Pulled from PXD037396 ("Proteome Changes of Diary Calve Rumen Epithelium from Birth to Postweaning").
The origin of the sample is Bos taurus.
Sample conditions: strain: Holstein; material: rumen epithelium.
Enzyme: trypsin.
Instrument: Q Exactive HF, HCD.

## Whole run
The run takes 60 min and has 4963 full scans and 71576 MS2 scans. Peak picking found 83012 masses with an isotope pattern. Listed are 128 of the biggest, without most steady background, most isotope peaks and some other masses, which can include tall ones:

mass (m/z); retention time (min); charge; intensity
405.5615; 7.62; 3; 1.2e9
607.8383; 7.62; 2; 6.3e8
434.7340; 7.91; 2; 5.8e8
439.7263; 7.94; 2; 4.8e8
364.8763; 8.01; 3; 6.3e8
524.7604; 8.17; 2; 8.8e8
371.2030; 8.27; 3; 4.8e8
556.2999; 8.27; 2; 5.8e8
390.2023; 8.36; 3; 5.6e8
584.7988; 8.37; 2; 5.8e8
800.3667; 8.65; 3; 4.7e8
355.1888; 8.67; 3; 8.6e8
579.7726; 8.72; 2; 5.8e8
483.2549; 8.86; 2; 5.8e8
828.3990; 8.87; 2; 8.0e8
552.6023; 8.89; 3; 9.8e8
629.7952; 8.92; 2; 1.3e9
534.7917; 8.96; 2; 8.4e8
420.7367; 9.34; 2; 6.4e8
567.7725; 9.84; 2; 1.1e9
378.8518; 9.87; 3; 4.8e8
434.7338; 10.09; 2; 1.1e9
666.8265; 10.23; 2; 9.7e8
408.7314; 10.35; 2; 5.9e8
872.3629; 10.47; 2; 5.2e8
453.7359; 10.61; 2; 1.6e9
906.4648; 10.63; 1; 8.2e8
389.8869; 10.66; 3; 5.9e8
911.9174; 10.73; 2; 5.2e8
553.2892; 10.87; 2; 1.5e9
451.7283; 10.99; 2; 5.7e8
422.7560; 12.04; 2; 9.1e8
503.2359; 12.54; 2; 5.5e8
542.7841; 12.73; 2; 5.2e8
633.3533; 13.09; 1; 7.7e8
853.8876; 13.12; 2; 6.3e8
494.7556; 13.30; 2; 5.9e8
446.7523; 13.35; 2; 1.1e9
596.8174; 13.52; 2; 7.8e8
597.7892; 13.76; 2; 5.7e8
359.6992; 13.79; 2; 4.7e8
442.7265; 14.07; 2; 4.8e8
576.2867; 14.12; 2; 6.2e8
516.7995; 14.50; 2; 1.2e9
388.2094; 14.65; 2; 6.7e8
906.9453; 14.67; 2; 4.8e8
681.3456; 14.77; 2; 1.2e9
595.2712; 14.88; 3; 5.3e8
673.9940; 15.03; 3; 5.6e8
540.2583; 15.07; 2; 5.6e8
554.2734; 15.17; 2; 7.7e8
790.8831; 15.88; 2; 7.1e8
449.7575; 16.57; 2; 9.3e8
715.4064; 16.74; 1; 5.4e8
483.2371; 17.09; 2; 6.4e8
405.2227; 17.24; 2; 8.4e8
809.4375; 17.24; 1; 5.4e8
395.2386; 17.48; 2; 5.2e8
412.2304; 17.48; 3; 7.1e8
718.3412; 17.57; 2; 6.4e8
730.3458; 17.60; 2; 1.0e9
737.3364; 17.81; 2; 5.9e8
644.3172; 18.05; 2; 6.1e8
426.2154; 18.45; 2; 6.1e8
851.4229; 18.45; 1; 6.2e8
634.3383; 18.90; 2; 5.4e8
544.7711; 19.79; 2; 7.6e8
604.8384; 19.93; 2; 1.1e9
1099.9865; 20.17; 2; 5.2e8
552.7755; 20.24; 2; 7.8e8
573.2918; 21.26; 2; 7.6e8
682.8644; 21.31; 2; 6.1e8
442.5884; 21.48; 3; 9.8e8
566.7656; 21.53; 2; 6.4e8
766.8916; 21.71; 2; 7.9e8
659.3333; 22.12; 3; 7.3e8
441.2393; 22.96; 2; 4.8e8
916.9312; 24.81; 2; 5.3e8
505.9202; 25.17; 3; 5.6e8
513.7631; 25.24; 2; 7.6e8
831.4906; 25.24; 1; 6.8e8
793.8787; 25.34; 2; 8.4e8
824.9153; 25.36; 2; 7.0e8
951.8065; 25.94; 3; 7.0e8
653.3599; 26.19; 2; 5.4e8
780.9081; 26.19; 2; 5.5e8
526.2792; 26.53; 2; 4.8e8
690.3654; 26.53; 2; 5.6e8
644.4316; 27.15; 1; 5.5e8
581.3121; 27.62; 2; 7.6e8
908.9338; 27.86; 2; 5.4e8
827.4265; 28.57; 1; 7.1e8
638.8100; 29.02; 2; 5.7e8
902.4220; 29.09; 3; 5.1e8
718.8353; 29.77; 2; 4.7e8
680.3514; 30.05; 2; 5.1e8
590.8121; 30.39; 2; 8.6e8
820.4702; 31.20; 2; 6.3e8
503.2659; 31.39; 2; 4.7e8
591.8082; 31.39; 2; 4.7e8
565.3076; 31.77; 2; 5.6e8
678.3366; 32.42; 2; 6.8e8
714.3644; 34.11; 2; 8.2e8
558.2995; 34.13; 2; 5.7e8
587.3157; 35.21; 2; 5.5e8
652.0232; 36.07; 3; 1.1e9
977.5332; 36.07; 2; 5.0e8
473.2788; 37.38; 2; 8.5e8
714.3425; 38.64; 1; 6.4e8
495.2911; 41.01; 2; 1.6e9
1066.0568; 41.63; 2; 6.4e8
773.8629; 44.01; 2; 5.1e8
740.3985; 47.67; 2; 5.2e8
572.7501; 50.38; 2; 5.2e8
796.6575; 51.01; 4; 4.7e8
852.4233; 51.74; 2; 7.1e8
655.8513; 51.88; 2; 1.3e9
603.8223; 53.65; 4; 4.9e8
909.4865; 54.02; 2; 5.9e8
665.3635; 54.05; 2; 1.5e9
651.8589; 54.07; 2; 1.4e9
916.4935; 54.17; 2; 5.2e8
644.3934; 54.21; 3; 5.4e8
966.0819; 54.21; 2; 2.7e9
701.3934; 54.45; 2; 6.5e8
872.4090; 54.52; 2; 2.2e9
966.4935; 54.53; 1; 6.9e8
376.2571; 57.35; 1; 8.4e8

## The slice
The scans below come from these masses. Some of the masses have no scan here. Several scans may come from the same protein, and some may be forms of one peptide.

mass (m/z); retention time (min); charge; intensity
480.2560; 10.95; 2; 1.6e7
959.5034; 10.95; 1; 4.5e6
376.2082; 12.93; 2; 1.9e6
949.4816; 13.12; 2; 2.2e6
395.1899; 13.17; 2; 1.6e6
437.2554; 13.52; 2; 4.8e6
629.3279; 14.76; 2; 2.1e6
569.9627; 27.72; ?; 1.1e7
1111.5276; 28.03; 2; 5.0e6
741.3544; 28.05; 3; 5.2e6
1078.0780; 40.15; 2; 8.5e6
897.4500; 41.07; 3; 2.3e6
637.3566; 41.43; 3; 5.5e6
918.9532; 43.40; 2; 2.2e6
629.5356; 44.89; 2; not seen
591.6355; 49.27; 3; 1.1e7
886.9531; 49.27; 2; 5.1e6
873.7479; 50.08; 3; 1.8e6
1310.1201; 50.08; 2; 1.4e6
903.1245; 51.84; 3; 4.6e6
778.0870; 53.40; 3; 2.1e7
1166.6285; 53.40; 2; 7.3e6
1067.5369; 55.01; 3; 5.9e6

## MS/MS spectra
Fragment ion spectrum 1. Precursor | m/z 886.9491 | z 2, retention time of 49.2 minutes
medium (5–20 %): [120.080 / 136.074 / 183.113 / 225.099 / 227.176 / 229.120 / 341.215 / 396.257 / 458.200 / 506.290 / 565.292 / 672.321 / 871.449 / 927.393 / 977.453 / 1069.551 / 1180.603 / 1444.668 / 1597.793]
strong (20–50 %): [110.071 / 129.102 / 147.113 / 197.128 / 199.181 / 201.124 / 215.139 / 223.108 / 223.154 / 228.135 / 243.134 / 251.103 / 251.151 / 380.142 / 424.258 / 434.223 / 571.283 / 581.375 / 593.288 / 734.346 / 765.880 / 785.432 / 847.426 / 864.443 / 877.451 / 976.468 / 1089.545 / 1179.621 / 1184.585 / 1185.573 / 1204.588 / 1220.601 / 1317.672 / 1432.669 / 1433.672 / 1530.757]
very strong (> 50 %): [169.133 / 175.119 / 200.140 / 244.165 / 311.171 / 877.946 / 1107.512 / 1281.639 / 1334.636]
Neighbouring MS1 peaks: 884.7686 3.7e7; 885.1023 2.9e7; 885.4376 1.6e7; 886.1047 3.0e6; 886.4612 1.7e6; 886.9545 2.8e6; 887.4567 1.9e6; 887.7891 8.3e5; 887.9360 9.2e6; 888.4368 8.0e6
Assignments:
mz,ion
1107.51,y9
877.95,parent-H2O++
311.17,internal-PVN
1334.64,y11
765.88,y13++
110.07,immonium H
976.47,y8
571.28,y5
215.14,a2
147.11,y1
1220.60,y10
129.10,y1-H2O
1530.76,y13
243.13,b2
734.35,y6
847.43,y7
1185.57,b10-NH3
424.26,internal-PVNI
434.22,y4
136.07,immonium Y
Call: LEPVNIMELYHSAEK
Assignment confidence: 99%
Other candidates: none close
Protein: Interleukin-1 (IL1F5, Q0VC52)

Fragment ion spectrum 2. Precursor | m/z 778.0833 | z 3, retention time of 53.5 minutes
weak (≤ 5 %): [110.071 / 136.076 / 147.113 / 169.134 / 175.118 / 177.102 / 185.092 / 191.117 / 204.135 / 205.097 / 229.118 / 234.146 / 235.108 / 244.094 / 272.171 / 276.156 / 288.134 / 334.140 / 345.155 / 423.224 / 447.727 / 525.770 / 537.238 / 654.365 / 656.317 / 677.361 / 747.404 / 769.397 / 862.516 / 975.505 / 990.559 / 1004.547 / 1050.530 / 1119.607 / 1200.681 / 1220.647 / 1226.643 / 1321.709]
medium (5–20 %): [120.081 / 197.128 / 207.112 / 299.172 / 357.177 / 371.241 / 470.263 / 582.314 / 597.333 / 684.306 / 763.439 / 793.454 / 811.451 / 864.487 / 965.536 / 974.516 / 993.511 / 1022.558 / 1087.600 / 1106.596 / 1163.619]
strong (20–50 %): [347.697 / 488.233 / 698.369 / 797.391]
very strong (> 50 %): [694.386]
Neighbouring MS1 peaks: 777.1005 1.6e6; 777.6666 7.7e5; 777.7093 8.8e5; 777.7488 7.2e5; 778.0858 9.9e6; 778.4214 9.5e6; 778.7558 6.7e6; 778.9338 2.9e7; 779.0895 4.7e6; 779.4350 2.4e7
Assignments:
mz,ion
694.39,y6
797.39,b7
347.70,y6++
120.08,immonium F
793.45,y7
1163.62,b11
993.51,b9
684.31,b6
1106.60,b10
597.33,y5
1022.56,y10
864.49,y8
299.17,y5++
965.54,y9
582.31,b11++
197.13,internal-PV
371.24,y3
423.22,internal-VPPE
169.13,internal-PV-CO
656.32,a6
272.17,y2
334.14,b6-NH3++
769.40,a7
677.36,y6-NH3
1321.71,y13-H2O
177.10,internal-GF-CO
205.10,internal-GF
975.51,b9-H2O
1226.64,y12
229.12,internal-EV
110.07,immonium H
1004.55,y10-H2O
447.73,b8++
175.12,y1
537.24,b5
Call: LNDGHFIPVLGFGTAVPPEVPR
Assignment confidence: 99%
Other candidates: none close
Protein: a variant or close relative of NADP-dependent oxidoreductase domain-containing protein (LOC538060, A0ABI0NIP5)

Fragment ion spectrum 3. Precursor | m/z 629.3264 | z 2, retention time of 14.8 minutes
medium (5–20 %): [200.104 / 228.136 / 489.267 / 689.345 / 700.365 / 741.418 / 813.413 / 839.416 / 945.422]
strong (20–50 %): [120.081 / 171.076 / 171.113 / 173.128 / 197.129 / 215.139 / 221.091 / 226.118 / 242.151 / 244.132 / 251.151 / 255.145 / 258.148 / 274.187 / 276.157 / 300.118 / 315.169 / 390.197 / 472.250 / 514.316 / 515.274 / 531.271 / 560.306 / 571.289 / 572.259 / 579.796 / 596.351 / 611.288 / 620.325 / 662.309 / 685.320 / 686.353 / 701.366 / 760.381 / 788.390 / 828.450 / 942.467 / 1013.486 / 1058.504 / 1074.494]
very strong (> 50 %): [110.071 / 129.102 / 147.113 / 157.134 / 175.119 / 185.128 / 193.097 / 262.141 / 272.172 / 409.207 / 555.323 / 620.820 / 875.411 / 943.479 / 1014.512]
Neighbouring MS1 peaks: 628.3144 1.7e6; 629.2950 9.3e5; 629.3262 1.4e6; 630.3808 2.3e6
Assignments:
mz,ion
175.12,y1
1014.51,y10
943.48,y9
272.17,y2
555.32,y5
620.82,parent-NH3++
620.33,parent-H2O++
828.45,y8
226.12,b2-H2O
244.13,b2
255.15,y2-NH3
685.32,b7-H2O
315.17,b3
472.25,y9++
741.42,y7
Call: DKADSSVPSVPR
Assignment confidence: 99%
Other candidates: none close
Protein: Kunitz-type protease inhibitor 2 (SPINT2, Q2KJ54)

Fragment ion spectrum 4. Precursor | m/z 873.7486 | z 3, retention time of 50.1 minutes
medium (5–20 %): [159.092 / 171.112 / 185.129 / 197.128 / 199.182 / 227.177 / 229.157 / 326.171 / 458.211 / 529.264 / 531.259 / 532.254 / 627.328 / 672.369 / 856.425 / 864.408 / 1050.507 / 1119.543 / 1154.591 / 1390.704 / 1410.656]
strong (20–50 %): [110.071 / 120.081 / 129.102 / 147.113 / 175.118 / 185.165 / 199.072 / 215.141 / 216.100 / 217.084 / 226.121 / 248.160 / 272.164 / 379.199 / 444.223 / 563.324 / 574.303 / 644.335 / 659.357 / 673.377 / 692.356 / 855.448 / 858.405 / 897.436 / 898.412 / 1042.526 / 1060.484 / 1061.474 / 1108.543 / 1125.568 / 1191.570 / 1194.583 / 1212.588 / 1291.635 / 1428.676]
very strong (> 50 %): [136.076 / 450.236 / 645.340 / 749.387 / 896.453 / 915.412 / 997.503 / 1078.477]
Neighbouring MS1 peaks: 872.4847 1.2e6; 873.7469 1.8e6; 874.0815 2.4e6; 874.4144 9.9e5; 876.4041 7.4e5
Assignments:
mz,ion
749.39,y7
997.50,y9
136.08,immonium Y
896.45,y8
915.41,b10
1078.48,b11
450.24,y4
248.16,y2
1212.59,y11
129.10,y1-H2O
1428.68,y13
147.11,y1
120.08,immonium F
379.20,y3
563.32,y5
217.08,internal-SE
858.41,b9
199.07,internal-SE-H2O
1125.57,y10
216.10,internal-SQ
272.16,b3
1108.54,y10-NH3
1061.47,b11-NH3
1191.57,b12
1060.48,b11-H2O
1194.58,y11-H2O
692.36,y6
1410.66,y13-H2O
529.26,b5
185.13,internal-LA
171.11,internal-GI
Call: TGIEQGSNAGYLSESQTFGELAMTK
Assignment confidence: 99%
Other candidates: none close
Protein: Trifunctional enzyme subunit alpha, mitochondrial (HADHA, Q3SZ00)

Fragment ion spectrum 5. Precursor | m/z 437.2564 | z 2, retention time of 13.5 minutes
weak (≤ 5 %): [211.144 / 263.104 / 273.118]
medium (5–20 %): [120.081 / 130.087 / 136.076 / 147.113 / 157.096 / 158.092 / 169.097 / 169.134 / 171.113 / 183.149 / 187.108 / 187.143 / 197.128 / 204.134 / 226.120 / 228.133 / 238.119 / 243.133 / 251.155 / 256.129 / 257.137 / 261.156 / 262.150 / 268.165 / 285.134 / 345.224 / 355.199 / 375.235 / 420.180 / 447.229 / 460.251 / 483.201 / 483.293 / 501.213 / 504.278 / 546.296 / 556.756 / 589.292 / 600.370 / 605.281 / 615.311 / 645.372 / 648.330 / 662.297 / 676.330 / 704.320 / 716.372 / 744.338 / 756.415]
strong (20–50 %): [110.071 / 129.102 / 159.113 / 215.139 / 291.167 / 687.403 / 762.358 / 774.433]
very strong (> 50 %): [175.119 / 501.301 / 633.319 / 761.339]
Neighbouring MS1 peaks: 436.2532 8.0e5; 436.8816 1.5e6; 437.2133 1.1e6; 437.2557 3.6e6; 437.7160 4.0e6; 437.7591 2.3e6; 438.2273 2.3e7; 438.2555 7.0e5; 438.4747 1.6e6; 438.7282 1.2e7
Assignments:
mz,ion
501.30,y5
774.43,y8
129.10,y1-H2O
159.11,a2
687.40,y7
187.11,b2
147.11,y1
256.13,b3-H2O
130.09,y1-NH3
600.37,y6
355.20,b4-H2O
169.10,b2-H2O
483.29,y5-H2O
251.16,y5++
Call: VSSVPSGLK
Assignment confidence: 70%
Other candidates: VSSPVSGLK [5%]; another sequence or form [25%]
The peaks leave doubt about the order of one residue pair.

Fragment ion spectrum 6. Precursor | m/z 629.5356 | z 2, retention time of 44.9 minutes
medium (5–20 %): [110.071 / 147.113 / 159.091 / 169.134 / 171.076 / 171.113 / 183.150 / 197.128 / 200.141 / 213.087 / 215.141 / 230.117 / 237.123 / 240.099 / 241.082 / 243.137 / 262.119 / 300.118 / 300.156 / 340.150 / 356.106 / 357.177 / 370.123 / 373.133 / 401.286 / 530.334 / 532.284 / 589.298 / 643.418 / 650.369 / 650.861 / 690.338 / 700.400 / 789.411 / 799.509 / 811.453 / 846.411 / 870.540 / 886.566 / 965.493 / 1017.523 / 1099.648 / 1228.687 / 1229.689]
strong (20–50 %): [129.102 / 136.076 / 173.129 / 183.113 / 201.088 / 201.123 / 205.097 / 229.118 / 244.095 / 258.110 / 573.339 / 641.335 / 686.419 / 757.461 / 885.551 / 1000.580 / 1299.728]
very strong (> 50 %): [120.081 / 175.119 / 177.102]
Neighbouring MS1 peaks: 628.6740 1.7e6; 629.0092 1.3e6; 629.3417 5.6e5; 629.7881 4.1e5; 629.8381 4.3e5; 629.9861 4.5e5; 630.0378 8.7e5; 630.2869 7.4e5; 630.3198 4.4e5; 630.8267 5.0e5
Assignments: -
Call: no peptide assigned
A peptide near this m/z would explain some peaks: LDQEVAEVDKNIELLR (3+), giving y1 175.12, b2 229.12, b3 357.18, y3 401.29, y4 530.33, y5 643.42, y6 757.46, y7 885.55, y8 1000.58, y9 1099.65, y10 1228.69, y11 1299.73

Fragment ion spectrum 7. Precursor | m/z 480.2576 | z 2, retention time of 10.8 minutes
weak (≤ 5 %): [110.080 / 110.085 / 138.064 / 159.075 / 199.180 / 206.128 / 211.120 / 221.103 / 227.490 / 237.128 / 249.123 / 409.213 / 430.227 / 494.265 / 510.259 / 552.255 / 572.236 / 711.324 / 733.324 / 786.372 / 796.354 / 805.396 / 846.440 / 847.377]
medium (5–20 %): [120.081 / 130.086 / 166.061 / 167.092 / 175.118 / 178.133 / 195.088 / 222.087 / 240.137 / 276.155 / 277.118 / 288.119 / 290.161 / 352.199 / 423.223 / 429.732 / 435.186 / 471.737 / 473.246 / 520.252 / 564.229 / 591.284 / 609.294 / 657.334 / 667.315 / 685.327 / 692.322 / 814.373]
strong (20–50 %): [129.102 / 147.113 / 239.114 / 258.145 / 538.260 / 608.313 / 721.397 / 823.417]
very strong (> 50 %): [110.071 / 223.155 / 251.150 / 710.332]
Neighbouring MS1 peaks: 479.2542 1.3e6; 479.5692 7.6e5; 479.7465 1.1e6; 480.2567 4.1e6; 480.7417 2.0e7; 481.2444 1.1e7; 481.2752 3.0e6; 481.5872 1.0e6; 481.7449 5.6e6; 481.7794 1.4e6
Assignments:
mz,ion
110.07,immonium H
721.40,y6
239.11,b2
608.31,y5
429.73,y7++
175.12,y1
471.74,parent-NH3++
352.20,b3
591.28,y5-NH3
211.12,a2
494.27,y4
221.10,b2-H2O
Call: THINYGVR
Assignment confidence: 99%
Other candidates: none close
Protein: Trifunctional enzyme subunit alpha, mitochondrial (HADHA, Q3SZ00)
Probably mixed in: HLTGEFEK (2+), giving y1 147.11, b2 251.15, y2 276.16, y3 423.22, b5 538.26, b6 685.33, y6 710.33, b7 814.37, y7 823.42

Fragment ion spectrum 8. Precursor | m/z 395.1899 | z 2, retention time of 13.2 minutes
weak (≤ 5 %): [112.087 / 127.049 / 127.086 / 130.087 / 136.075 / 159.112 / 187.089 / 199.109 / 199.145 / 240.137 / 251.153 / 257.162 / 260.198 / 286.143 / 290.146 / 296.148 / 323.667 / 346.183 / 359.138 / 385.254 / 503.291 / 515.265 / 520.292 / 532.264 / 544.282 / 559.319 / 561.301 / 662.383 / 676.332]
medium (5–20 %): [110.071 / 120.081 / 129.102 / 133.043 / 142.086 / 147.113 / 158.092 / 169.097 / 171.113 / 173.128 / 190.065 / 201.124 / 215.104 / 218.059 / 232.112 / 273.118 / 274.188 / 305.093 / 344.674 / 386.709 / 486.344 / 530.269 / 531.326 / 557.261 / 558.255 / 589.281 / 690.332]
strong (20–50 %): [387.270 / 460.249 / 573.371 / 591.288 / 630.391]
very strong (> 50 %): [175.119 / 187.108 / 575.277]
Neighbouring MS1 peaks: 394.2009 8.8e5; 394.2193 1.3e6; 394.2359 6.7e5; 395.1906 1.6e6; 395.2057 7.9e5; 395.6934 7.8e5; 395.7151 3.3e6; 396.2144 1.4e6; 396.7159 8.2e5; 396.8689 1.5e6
Assignments:
mz,ion
187.11,a2
175.12,y1
575.28,y5
460.25,y4
171.11,internal-GL
215.10,b2
158.09,y1-NH3
273.12,y2-NH3
558.26,y5-NH3
557.26,y5-H2O
290.15,y2
112.09,immonium R-NH3
Call: DVDGLDR
Assignment confidence: 50%
Other candidates: another sequence or form [50%]
Protein: Catenin alpha-1 (CTNNA1, Q3MHM6), if the peptide is right

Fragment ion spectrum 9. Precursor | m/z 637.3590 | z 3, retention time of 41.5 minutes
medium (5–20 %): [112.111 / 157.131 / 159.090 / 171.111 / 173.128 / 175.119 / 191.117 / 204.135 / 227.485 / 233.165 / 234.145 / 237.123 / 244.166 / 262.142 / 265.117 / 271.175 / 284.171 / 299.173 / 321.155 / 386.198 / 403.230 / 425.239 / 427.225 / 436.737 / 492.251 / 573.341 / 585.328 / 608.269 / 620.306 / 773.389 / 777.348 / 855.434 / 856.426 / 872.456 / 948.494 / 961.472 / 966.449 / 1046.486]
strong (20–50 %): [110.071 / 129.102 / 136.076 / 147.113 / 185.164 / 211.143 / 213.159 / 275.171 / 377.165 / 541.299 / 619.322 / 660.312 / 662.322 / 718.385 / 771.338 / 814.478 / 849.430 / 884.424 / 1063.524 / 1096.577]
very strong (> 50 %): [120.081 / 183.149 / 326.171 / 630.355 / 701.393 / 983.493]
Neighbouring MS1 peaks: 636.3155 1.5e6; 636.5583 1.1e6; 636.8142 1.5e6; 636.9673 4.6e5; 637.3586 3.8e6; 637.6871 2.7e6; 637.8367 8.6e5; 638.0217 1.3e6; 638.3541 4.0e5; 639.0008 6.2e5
Assignments:
mz,ion
701.39,y8
983.49,b8
630.36,y7
185.16,a2
814.48,y9
1096.58,b9
110.07,immonium H
213.16,b2
129.10,y1-H2O
147.11,y1
136.08,immonium Y
275.17,y3
855.43,b7
492.25,b8++
403.23,y4
299.17,internal-GLQ
204.14,y2
Call: VLYLHDNQLLAGGLQAGK
Assignment confidence: 99%
Other candidates: none close
Protein: Interleukin-1 (IL1F5, Q0VC52)

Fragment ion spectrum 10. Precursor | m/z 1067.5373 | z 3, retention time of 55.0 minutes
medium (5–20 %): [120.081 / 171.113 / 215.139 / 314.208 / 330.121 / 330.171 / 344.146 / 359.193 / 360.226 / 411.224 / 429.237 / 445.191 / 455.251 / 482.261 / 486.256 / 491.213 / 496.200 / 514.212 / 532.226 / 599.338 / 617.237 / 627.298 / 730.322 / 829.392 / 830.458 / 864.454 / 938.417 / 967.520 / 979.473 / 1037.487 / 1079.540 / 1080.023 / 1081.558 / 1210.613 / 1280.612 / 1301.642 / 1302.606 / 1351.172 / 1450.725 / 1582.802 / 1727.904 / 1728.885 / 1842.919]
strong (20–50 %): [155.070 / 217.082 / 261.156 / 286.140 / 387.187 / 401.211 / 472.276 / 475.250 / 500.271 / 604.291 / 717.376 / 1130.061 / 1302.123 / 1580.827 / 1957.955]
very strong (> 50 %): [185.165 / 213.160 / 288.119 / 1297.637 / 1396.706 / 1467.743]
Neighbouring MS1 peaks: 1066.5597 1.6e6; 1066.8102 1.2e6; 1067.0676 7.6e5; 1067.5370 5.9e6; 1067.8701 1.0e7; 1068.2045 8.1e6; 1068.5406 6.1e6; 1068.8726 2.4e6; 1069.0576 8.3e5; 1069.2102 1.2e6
Assignments:
mz,ion
1297.64,y11
185.17,a2
1467.74,y13
213.16,b2
288.12,internal-TDA
1396.71,y12
500.27,b5
717.38,y6
387.19,internal-TDAV
261.16,y2
1580.83,y14
1130.06,y20++
217.08,internal-TD
286.14,internal-DAV
1957.96,y17
604.29,y5
475.25,y4
472.28,a5
482.26,b5-H2O
360.23,y3
1081.56,y9
1301.64,y23++
1079.54,y19++
830.46,y7
1210.61,y10
967.52,y8
314.21,b3
1727.90,y15
344.15,internal-DDI
215.14,internal-LT
429.24,b4
1280.61,y11-NH3
599.34,b6
829.39,b8
359.19,y6++
445.19,internal-DDIT
864.45,y15++
1450.73,y13-NH3
171.11,internal-AV
411.22,b4-H2O
120.08,immonium F
979.47,y17++
1842.92,y16
1351.17,y24++
491.21,internal-IDDF
Call: VLTDAVDDITSIDDFLAVSENHILEDVNK
Assignment confidence: 99%
Other candidates: none close
Protein: Catenin alpha-1 (CTNNA1, Q3MHM6)

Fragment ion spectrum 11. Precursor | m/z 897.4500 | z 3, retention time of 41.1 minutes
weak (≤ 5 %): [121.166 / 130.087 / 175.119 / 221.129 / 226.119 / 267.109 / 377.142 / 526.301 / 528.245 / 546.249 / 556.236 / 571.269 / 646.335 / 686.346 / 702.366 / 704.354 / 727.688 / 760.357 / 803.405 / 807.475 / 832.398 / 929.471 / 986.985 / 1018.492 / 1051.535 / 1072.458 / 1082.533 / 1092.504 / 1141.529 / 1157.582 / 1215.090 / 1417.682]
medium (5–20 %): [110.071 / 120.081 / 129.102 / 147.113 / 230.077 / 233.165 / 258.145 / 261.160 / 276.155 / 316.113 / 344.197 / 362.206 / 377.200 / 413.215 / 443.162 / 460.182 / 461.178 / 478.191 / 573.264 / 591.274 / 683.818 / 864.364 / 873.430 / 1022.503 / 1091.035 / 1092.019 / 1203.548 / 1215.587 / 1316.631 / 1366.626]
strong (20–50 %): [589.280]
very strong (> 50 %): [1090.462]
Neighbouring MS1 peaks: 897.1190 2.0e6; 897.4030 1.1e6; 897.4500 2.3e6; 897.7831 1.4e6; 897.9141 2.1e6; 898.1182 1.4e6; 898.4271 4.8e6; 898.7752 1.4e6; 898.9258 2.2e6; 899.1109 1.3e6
Assignments:
mz,ion
110.07,immonium H
147.11,y1
1215.59,b21++
129.10,y1-H2O
832.40,b15++
130.09,y1-NH3
1018.49,b18++
986.99,y16++
1157.58,y20-NH3++
Call: MINVASTMPGYSWPKWGEEKHLK isolated at M+1
Assignment confidence: 35%
Other candidates: another sequence or form [65%]
Protein: Fibrinogen beta chain (FGB, A0AAA9RU55), if the peptide is right

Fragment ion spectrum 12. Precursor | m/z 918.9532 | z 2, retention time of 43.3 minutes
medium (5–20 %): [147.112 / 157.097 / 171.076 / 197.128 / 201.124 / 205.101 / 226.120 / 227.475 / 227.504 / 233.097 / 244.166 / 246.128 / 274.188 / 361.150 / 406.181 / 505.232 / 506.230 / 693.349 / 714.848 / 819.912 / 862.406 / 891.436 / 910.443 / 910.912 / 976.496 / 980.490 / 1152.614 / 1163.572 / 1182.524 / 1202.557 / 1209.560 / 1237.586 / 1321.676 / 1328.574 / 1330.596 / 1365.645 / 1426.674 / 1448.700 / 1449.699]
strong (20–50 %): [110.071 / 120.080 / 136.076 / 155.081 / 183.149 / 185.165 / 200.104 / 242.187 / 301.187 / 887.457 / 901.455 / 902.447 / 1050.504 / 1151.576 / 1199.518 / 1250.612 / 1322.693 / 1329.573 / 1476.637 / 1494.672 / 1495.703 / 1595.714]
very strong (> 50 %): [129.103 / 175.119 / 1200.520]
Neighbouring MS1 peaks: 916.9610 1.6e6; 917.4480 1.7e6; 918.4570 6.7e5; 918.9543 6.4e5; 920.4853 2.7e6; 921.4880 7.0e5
Assignments:
mz,ion
175.12,y1
1595.71,y13
1050.50,y8
901.46,y7-H2O
1494.67,y12
1250.61,y10
120.08,immonium F
242.19,b2
1365.65,y11
910.44,parent-NH3++
862.41,y14++
1163.57,y9
693.35,y5
Call: LKTEDSLMPEEEFLR
Assignment confidence: 99%
Other candidates: none close
Protein: Splicing factor 3A subunit 1 (SF3A1, A2VDN6)

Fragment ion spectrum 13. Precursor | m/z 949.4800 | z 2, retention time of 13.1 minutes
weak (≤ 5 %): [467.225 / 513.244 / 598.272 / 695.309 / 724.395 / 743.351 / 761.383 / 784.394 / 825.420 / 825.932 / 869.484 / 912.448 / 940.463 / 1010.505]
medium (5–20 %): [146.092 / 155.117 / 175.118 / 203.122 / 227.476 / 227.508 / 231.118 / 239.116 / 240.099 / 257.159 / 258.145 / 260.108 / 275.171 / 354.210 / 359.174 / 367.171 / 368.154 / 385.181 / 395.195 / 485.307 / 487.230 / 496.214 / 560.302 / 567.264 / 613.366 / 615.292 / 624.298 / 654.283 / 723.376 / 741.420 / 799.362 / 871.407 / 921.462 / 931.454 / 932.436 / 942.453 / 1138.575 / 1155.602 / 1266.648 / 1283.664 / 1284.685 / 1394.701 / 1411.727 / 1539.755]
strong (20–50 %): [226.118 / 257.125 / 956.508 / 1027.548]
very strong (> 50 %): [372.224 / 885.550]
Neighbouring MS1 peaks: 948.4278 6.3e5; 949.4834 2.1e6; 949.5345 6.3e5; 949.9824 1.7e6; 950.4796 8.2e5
Assignments:
mz,ion
372.22,y3
226.12,internal-PQ
1027.55,y9
956.51,y8
257.13,internal-QQ
1283.66,y11
485.31,y4
1411.73,y12
1155.60,y10
359.17,b3
487.23,b4
615.29,b5
1266.65,y11-NH3
203.12,a2
385.18,internal-QQQ
613.37,y5
1394.70,y12-NH3
231.12,b2
260.11,internal-MQ
354.21,y3-H2O
1138.58,y10-NH3
942.45,b8
871.41,b7
258.15,y2-NH3
741.42,y6
275.17,y2
257.16,y2-H2O
724.40,y6-NH3
869.48,y7
940.46,parent-H2O++
761.38,y13-H2O++
598.27,b5-NH3
743.35,b6
825.42,y14-H2O++
513.24,internal-QQQQ
Call: VMQQQQQASQQQLPQK
Assignment confidence: 99%
Other candidates: none close
Protein: Splicing factor 3A subunit 1 (SF3A1, A2VDN6)

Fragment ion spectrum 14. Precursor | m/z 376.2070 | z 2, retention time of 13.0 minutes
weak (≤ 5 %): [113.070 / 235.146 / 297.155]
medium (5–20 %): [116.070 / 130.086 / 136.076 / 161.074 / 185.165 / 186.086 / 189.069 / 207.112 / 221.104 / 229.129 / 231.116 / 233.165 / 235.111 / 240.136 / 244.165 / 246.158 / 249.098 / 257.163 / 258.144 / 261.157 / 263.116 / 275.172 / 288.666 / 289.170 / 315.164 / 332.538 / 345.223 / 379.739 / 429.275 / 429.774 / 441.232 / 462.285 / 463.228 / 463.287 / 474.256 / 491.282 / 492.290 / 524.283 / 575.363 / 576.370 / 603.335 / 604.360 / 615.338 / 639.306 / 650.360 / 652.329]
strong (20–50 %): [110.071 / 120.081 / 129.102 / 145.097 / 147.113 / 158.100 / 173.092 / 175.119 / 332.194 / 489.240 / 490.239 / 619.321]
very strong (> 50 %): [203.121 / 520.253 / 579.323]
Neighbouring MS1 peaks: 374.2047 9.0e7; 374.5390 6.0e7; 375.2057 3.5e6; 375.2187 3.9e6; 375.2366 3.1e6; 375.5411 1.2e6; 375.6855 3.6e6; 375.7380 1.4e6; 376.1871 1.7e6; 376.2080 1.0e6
Assignments:
mz,ion
579.32,y5
145.10,a2
175.12,y1
120.08,immonium F
173.09,b2
492.29,y4
345.22,y3
650.36,y6
229.13,y2-NH3
246.16,y2
Call: TASFVAR
Assignment confidence: 95%
Other candidates: none close
Protein: Splicing factor 3A subunit 1 (SF3A1, A2VDN6)

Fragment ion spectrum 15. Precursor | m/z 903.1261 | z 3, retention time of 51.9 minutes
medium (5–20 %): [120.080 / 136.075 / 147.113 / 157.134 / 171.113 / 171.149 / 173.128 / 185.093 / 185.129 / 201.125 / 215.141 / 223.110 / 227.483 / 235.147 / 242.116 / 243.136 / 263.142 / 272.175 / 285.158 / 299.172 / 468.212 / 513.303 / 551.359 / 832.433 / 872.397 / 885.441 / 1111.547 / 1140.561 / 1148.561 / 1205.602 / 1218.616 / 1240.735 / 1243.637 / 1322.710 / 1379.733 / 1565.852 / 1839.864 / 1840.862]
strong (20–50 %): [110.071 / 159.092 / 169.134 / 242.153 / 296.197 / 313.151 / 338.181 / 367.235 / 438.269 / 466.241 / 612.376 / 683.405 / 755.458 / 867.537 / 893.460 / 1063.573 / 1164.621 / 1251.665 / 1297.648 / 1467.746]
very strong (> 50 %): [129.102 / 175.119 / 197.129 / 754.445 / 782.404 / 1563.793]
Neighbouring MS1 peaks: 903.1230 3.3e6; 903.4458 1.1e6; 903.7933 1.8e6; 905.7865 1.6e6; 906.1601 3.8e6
Assignments:
mz,ion
175.12,y1
754.45,b8
1251.67,y25-NH3++
159.09,b3++
438.27,internal-PVVAA
338.18,y2
296.20,internal-PVV
683.41,b7
466.24,y3
367.24,internal-PVVA
612.38,b6
867.54,b9
513.30,b5
136.08,immonium Y
1840.86,y18
551.36,internal-PVVAAI
285.16,internal-ING
299.17,b3-H2O
Call: STKPVVAAINGSCLGGGLELAISCQYR
Assignment confidence: 80%
Other candidates: another sequence or form [20%]
Protein: Trifunctional enzyme subunit alpha, mitochondrial (HADHA, Q3SZ00), if the peptide is right

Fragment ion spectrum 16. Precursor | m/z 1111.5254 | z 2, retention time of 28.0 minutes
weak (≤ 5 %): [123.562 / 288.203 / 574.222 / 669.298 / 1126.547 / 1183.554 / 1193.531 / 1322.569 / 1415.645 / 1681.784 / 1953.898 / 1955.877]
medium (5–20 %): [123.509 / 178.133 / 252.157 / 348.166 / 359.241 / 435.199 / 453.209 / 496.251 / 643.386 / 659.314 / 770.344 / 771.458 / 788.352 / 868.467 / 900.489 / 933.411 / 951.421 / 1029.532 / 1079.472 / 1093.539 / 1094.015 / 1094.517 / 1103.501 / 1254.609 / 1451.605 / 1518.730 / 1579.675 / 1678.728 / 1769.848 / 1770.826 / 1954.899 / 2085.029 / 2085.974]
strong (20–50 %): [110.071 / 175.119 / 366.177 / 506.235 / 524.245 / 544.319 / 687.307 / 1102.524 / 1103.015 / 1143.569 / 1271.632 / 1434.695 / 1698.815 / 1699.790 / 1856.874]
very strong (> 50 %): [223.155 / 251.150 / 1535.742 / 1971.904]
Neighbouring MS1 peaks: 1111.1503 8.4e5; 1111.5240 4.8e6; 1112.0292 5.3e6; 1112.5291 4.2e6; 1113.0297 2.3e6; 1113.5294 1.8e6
Assignments:
mz,ion
223.16,a2
1971.90,y17
251.15,b2
1535.74,y13
110.07,immonium H
1434.70,y12
1698.82,y14
1103.02,parent-NH3++
1271.63,y11
1143.57,y10
1856.87,y16
544.32,y5
687.31,b6
506.24,b5-H2O
366.18,b3
175.12,y1
524.25,b5
1102.52,parent-H2O++
348.17,b3-H2O
900.49,y8
659.31,a6
1769.85,y15
788.35,b7
770.34,b7-H2O
1029.53,y9
951.42,b8
453.21,b4
643.39,y6
496.25,a5
1079.47,b9
1254.61,y11-NH3
1954.90,y17-NH3
933.41,b8-H2O
1678.73,b14
1579.68,b13
435.20,b4-H2O
359.24,y3
1451.61,b12
1518.73,y13-NH3
1953.90,y17-H2O
288.20,y2
1322.57,b11
1193.53,b10
1126.55,y10-NH3
669.30,b6-H2O
1681.78,y14-NH3
Call: HIDSAYTYQNEEQVGQAIR
Assignment confidence: 99%
Other candidates: none close
Protein: a variant or close relative of NADP-dependent oxidoreductase domain-containing protein (LOC538060, A0ABI0NIP5)

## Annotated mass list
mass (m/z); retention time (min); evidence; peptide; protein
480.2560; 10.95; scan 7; THINYGVR; HADHA
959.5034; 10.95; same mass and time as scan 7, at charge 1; THINYGVR; HADHA
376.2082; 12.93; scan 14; TASFVAR; SF3A1
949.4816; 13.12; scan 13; VMQQQQQASQQQLPQK; SF3A1
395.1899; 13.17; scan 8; DVDGLDR (uncertain); CTNNA1, if the peptide is right
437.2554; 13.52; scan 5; VSSVPSGLK (uncertain); -
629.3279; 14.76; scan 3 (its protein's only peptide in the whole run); DKADSSVPSVPR; SPINT2 (rests on one peptide)
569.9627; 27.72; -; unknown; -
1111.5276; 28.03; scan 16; HIDSAYTYQNEEQVGQAIR; a variant or close relative of NADP-dependent oxidoreductase domain-containing protein (A0ABI0NIP5)
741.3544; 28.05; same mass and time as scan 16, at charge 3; HIDSAYTYQNEEQVGQAIR; a variant or close relative of NADP-dependent oxidoreductase domain-containing protein (A0ABI0NIP5)
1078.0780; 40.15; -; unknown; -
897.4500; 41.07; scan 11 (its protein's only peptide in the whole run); MINVASTMPGYSWPKWGEEKHLK isolated at M+1 (only a guess); FGB, if the peptide is right (rests on one peptide)
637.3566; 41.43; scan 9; VLYLHDNQLLAGGLQAGK; IL1F5
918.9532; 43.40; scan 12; LKTEDSLMPEEEFLR; SF3A1
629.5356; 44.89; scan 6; unknown; -
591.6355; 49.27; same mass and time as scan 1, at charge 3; LEPVNIMELYHSAEK; IL1F5
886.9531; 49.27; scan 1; LEPVNIMELYHSAEK; IL1F5
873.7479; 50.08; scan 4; TGIEQGSNAGYLSESQTFGELAMTK; HADHA
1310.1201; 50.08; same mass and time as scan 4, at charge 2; TGIEQGSNAGYLSESQTFGELAMTK; HADHA
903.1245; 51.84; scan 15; STKPVVAAINGSCLGGGLELAISCQYR (uncertain); HADHA, if the peptide is right
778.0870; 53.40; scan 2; LNDGHFIPVLGFGTAVPPEVPR; a variant or close relative of NADP-dependent oxidoreductase domain-containing protein (A0ABI0NIP5)
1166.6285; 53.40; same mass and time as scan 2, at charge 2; LNDGHFIPVLGFGTAVPPEVPR; a variant or close relative of NADP-dependent oxidoreductase domain-containing protein (A0ABI0NIP5)
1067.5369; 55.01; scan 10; VLTDAVDDITSIDDFLAVSENHILEDVNK; CTNNA1

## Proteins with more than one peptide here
- Scans 1 and 9: 2 peptides of Interleukin-1 (IL1F5, Q0VC52). These scans cover residues 18-35 and 80-94 of its 155 residues.
- Scans 2 and 16: 2 peptides of NADP-dependent oxidoreductase domain-containing protein (LOC538060, A0ABI0NIP5) or of its close relatives.
- Scans 4 and 7: 2 peptides of Trifunctional enzyme subunit alpha, mitochondrial (HADHA, Q3SZ00). These scans cover residues 39-46 and 310-334 of its 763 residues. Scan 15 may belong here too.
- Scans 12, 13 and 14: 3 peptides of Splicing factor 3A subunit 1 (SF3A1, A2VDN6). These scans cover residues 56-62, 116-131 and 685-699 of its 793 residues.